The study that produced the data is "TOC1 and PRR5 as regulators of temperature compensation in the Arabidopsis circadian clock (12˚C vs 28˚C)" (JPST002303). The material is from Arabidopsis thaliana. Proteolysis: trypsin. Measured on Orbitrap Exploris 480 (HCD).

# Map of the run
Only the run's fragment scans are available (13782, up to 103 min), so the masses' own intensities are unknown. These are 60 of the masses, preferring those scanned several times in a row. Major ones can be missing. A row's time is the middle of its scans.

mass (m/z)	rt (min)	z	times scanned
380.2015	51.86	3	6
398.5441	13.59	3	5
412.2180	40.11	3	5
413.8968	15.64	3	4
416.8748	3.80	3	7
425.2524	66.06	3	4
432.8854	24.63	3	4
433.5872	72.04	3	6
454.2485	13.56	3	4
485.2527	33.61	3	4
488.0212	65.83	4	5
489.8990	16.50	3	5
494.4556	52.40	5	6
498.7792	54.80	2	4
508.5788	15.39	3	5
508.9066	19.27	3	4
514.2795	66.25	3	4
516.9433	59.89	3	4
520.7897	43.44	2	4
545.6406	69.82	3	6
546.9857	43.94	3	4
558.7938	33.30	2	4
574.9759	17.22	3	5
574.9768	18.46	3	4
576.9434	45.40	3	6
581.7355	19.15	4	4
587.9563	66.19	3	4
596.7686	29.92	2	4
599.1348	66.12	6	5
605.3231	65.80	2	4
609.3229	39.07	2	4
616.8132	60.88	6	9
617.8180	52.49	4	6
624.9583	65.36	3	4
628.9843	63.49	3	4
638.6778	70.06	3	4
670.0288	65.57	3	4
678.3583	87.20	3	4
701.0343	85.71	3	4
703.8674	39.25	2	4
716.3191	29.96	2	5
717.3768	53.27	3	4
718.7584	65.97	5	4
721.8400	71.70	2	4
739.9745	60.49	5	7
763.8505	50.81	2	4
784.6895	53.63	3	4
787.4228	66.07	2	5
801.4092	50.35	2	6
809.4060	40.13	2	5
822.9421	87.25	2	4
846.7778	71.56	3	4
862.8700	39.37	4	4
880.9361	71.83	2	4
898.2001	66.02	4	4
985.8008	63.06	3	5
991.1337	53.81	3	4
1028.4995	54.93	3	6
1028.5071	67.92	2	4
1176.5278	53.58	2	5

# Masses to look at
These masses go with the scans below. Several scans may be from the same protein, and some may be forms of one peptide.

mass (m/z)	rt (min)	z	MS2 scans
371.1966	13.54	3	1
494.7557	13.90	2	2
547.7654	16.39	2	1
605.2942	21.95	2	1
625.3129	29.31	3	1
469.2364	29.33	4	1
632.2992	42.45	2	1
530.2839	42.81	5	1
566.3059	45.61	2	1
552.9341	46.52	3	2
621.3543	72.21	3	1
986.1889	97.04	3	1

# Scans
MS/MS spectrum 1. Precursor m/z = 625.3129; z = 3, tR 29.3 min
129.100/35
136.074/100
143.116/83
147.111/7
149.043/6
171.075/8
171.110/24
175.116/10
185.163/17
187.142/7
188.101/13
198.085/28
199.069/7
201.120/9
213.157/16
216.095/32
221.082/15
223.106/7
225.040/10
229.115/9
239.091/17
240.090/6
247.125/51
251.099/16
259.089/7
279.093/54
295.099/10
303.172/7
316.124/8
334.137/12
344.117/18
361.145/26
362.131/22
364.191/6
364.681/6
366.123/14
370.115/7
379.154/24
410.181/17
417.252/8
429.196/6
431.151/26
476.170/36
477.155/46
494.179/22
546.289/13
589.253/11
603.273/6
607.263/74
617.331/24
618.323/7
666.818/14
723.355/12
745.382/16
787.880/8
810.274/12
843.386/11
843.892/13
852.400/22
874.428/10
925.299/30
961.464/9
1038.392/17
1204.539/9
Suggested sequence: GLEELKNESEQAENKR
Estimated probability: 0.99
Source protein: TSA1-like protein (NAI2, Q9LSB4)
Peak assignments: 175.116 (y1 +R) | 417.252 (y3 +NK) | 546.289 (y4 +E) | 617.331 (y5 +A) | 745.382 (y6 +Q) | 874.428 (y7 +E) | 961.464 (y8 +S) | 1204.539 (y10 +NE) | 666.818 (y11 2+ +K) | 723.355 (y12 2+ +L) | 787.880 (y13 2+ +E) | 852.400 (y14 2+ +E) | 171.110 (b2 +GL) | 429.196 (b4 +EE) | 364.191 (y6-H2O 2+) | 364.681 (y6-NH3 2+) | 843.386 (y14-H2O 2+) | 843.892 (y14-NH3 2+) | 143.116 (a2)

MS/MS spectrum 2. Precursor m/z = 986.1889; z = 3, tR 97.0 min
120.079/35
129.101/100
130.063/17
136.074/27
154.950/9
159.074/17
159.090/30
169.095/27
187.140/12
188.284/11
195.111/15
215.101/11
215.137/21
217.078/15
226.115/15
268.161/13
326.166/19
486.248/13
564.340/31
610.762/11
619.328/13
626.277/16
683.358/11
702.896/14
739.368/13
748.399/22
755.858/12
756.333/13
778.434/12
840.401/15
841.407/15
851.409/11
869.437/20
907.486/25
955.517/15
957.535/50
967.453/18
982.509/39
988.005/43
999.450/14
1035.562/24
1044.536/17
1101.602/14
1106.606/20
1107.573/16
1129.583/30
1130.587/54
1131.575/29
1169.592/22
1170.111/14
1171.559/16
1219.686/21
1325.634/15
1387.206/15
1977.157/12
Suggested sequence: KFETLSYLPDLSDVELAKEVDYLLR
Estimated probability: 0.90
Source protein: Ribulose bisphosphate carboxylase small subunit 2B, chloroplastic (RBCS-2B, P10797) (or a close relative)
Peak assignments: 564.340 (y4) | 778.434 (y6 +VD) | 907.486 (y7 +E) | 1035.562 (y8 +K) | 1106.606 (y9 +A) | 1219.686 (y10 +L) | 988.005 (y17 2+) | 1044.536 (y18 2+ +L) | 1169.592 (y20 2+ +SY) | 619.328 (b5) | 869.437 (b7 +SY) | 982.509 (b8 +L) | 851.409 (b7-H2O) | 1130.587 (b20-H2O 2+) | 326.166 (internal LPD) | 120.079 (Imm-F) | 136.074 (Imm-Y)

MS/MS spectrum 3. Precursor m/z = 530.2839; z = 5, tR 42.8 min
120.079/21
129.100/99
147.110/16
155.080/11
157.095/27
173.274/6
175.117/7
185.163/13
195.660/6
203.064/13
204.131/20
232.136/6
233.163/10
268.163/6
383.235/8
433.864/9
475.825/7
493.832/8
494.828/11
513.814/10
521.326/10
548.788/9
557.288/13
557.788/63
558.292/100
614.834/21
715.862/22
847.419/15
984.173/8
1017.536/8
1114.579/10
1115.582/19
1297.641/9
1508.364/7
Suggested sequence: none found

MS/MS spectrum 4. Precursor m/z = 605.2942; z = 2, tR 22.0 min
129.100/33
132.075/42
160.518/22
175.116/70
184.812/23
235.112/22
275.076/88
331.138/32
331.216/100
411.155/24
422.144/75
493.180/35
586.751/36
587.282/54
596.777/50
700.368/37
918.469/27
Suggested sequence: NC[+57.0215]FAIASDRR
Estimated probability: 0.99
Source protein: Proteasome subunit beta type-3-A (PBC1, Q9XI05) (or a close relative)
Peak assignments: 175.116 (y1 +R) | 331.216 (y2 +R) | 275.076 (b2 +NC[+57.0215]) | 422.144 (b3 +F) | 493.180 (b4 +A) | 587.282 (y5-NH3) | 700.368 (y6-NH3) | 918.469 (y8-NH3) | 596.777 (p-NH3 2+)

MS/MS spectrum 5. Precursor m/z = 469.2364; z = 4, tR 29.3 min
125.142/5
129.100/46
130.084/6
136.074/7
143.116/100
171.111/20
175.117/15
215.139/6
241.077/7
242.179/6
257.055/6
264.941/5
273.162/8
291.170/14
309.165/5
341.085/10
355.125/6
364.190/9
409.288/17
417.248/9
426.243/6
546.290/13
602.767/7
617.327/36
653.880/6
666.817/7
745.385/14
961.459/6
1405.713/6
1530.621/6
Same neutral mass as scan 1, in a different charge state and at about the same time. The peaks in common include scan 1's b2, y1, y3, y4, y5, y6, y8 and y11 2+.
Suggested sequence: GLEELKNESEQAENKR
Estimated probability: 0.90
Source protein: TSA1-like protein (NAI2, Q9LSB4)
Peak assignments: 175.117 (y1 +R) | 417.248 (y3 +NK) | 546.290 (y4 +E) | 617.327 (y5 +A) | 309.165 (y5 2+) | 745.385 (y6 +Q) | 961.459 (y8 +SE) | 602.767 (y10 2+ +NE) | 666.817 (y11 2+ +K) | 171.111 (b2 +GL) | 364.190 (y6-H2O 2+) | 143.116 (a2)

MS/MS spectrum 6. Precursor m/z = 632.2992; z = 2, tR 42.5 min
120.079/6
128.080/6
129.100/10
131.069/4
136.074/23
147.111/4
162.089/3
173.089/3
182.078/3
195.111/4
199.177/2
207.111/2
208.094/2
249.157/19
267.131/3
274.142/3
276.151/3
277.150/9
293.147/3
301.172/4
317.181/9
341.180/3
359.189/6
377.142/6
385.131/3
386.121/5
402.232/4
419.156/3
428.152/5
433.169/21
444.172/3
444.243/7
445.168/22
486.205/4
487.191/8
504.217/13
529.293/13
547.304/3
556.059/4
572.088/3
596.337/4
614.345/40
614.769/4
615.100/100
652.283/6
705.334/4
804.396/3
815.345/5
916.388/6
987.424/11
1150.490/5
Suggested sequence: IYATYFGGDEK
Estimated probability: 0.99
Source protein: Alanine--tRNA ligase (ALATS, P36428)
Peak assignments: 147.111 (y1 +K) | 276.151 (y2 +E) | 652.283 (y6) | 815.345 (y7 +Y) | 916.388 (y8 +T) | 987.424 (y9 +A) | 1150.490 (y10 +Y) | 277.150 (b2 +IY) | 129.100 (y1-H2O) | 249.157 (a2) | 377.142 (internal FGGD) | 120.079 (Imm-F) | 136.074 (Imm-Y)

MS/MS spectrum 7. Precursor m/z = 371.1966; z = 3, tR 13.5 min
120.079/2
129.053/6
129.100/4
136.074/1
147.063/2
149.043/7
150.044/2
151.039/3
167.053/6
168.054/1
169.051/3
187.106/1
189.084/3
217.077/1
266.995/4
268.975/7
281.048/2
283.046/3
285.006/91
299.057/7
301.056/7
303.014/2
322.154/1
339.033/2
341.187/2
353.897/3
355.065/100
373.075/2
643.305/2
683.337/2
Suggested sequence: VSELDQVHGK
Estimated probability: 0.90
Source protein: Calmodulin-binding protein 60 G (CBP60G, F4K2R6)
Peak assignments: 341.187 (y3 +HGK) | 683.337 (y6 +DQV) | 187.106 (b2 +VS) | 129.100 (y1-H2O)

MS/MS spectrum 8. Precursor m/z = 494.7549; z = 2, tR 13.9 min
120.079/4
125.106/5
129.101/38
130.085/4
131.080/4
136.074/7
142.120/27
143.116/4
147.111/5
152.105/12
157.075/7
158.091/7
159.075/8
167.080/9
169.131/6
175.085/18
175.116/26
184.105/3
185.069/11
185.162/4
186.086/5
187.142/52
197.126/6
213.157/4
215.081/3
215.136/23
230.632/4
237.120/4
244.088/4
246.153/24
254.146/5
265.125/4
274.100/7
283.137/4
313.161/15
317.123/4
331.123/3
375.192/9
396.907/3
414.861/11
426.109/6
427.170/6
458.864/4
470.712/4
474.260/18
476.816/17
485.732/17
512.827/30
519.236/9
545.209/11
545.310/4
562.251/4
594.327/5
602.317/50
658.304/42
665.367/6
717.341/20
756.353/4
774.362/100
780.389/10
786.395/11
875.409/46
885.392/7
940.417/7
Suggested sequence: LTGDGAVEAR
Estimated probability: 0.99
Source protein: Calmodulin-binding protein 60 G (CBP60G, F4K2R6)
Peak assignments: 175.116 (y1 +R) | 246.153 (y2 +A) | 375.192 (y3 +E) | 474.260 (y4 +V) | 602.317 (y6 +GA) | 717.341 (y7 +D) | 774.362 (y8 +G) | 875.409 (y9 +T) | 215.136 (b2 +LT) | 158.091 (y1-NH3) | 756.353 (y8-H2O) | 197.126 (b2-H2O) | 254.146 (b3-H2O) | 187.142 (a2) | 131.080 (internal TG-CO) | 159.075 (internal TG) | 244.088 (internal DGA) | 274.100 (internal TGD)

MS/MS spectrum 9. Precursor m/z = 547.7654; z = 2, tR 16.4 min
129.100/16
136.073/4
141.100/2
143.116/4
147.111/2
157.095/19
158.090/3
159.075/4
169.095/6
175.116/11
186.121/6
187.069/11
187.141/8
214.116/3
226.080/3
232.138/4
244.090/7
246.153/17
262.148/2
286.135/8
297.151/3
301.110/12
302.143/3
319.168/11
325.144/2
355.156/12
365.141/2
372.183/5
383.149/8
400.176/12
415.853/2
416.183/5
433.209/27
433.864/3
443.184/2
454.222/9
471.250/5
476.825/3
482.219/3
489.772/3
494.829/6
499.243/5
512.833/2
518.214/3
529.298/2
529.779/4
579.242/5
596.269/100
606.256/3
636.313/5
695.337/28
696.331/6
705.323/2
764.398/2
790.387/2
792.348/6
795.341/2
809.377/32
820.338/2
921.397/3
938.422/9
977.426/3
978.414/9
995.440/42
Suggested sequence: VGENVYNSGR
Estimated probability: 0.99
Source protein: NADH dehydrogenase [ubiquinone] 1 alpha subcomplex subunit 13-A (MEE4, Q8RWA7) (or a close relative)
Peak assignments: 175.116 (y1 +R) | 232.138 (y2 +G) | 319.168 (y3 +S) | 433.209 (y4 +N) | 596.269 (y5 +Y) | 695.337 (y6 +V) | 809.377 (y7 +N) | 938.422 (y8 +E) | 995.440 (y9 +G) | 157.095 (b2 +VG) | 286.135 (b3 +E) | 400.176 (b4 +N) | 499.243 (b5 +V) | 158.090 (y1-NH3) | 302.143 (y3-NH3) | 416.183 (y4-NH3) | 579.242 (y5-NH3) | 792.348 (y7-NH3) | 921.397 (y8-NH3) | 977.426 (y9-H2O) | 978.414 (y9-NH3) | 383.149 (b4-NH3) | 482.219 (b5-NH3) | 129.100 (a2) | 372.183 (a4) | 471.250 (a5) | 159.075 (internal GE-CO) | 186.121 (internal NV-CO) | 187.069 (internal GE) | 214.116 (internal NV) | 226.080 (internal EN-H2O) | 244.090 (internal EN) | 301.110 (internal GEN) | 365.141 (internal YNS) | 136.073 (Imm-Y)

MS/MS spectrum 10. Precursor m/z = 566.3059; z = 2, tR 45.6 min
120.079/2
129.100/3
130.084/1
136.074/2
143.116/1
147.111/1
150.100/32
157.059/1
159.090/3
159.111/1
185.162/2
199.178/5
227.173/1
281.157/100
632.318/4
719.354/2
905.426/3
Suggested sequence: LIWSPETASK
Estimated probability: 0.90
Source protein: Ankyrin repeat/KH domain protein (DUF1442) (AXX17_At1g56140, A0A178WHI2)
Peak assignments: 147.111 (y1 +K) | 632.318 (y6) | 719.354 (y7 +S) | 905.426 (y8 +W) | 227.173 (b2 +LI) | 129.100 (y1-H2O) | 130.084 (y1-NH3) | 199.178 (a2) | 159.090 (Imm-W)

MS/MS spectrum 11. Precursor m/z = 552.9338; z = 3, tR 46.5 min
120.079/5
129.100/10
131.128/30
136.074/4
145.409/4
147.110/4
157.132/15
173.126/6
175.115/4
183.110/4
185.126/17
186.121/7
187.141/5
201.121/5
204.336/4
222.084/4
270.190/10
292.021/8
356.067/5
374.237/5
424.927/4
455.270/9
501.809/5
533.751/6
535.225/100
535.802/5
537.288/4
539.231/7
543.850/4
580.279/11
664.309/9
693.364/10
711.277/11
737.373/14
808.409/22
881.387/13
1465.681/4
Suggested sequence: unknown

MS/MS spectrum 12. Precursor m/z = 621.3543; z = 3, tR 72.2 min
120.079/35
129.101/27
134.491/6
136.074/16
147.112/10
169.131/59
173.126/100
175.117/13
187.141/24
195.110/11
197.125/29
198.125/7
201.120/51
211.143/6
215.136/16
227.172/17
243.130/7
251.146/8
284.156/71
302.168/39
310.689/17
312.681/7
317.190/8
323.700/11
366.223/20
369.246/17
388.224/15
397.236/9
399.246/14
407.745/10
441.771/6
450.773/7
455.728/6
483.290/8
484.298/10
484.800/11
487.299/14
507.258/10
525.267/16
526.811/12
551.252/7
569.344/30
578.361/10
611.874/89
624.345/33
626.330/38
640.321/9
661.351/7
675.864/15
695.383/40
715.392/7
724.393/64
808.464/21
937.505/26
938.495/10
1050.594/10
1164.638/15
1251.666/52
Suggested sequence: TVTLPVSGGLEIAHVAAAR
Estimated probability: 0.99
Source protein: Ankyrin repeat/KH domain protein (DUF1442) (AXX17_At1g56140, A0A178WHI2)
Peak assignments: 175.117 (y1 +R) | 317.190 (y3 +AA) | 388.224 (y4 +A) | 487.299 (y5 +V) | 624.345 (y6 +H) | 312.681 (y6 2+) | 695.383 (y7 +A) | 808.464 (y8 +I) | 937.505 (y9 +E) | 1050.594 (y10 +L) | 1164.638 (y12 +GG) | 1251.666 (y13 +S) | 626.330 (y13 2+) | 675.864 (y14 2+ +V) | 724.393 (y15 2+ +P) | 201.120 (b2 +TV) | 302.168 (b3 +T) | 715.392 (y15-H2O 2+) | 284.156 (b3-H2O) | 397.236 (b4-H2O) | 173.126 (a2) | 169.131 (internal PV-CO) | 187.141 (internal TL-CO) | 197.125 (internal PV) | 211.143 (internal LP) | 215.136 (internal TL) | 243.130 (internal LE)

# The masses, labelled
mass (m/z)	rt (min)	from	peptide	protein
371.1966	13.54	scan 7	VSELDQVHGK	CBP60G
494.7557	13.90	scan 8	LTGDGAVEAR	CBP60G
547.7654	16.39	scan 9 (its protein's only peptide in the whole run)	VGENVYNSGR	MEE4 (or a close relative) (rests on one peptide)
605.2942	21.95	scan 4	NC[+57.0215]FAIASDRR	PBC1 (or a close relative)
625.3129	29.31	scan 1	GLEELKNESEQAENKR	NAI2
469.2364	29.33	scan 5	GLEELKNESEQAENKR	NAI2
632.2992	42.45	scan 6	IYATYFGGDEK	ALATS
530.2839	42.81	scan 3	unknown	-
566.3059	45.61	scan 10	LIWSPETASK	Ankyrin repeat/KH domain protein (DUF1442) (A0A178WHI2)
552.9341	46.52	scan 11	unknown	-
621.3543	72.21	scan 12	TVTLPVSGGLEIAHVAAAR	Ankyrin repeat/KH domain protein (DUF1442) (A0A178WHI2)
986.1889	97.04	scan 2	KFETLSYLPDLSDVELAKEVDYLLR	RBCS-2B (or a close relative)

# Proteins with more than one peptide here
- Scans 7 and 8: 2 peptides of Calmodulin-binding protein 60 G (CBP60G, F4K2R6). These scans cover residues 208-217 and 453-462 of its 563 residues.
- Scans 10 and 12: 2 peptides of Ankyrin repeat/KH domain protein (DUF1442) (AXX17_At1g56140, A0A178WHI2). These scans cover residues 3-12 and 176-194 of its 224 residues.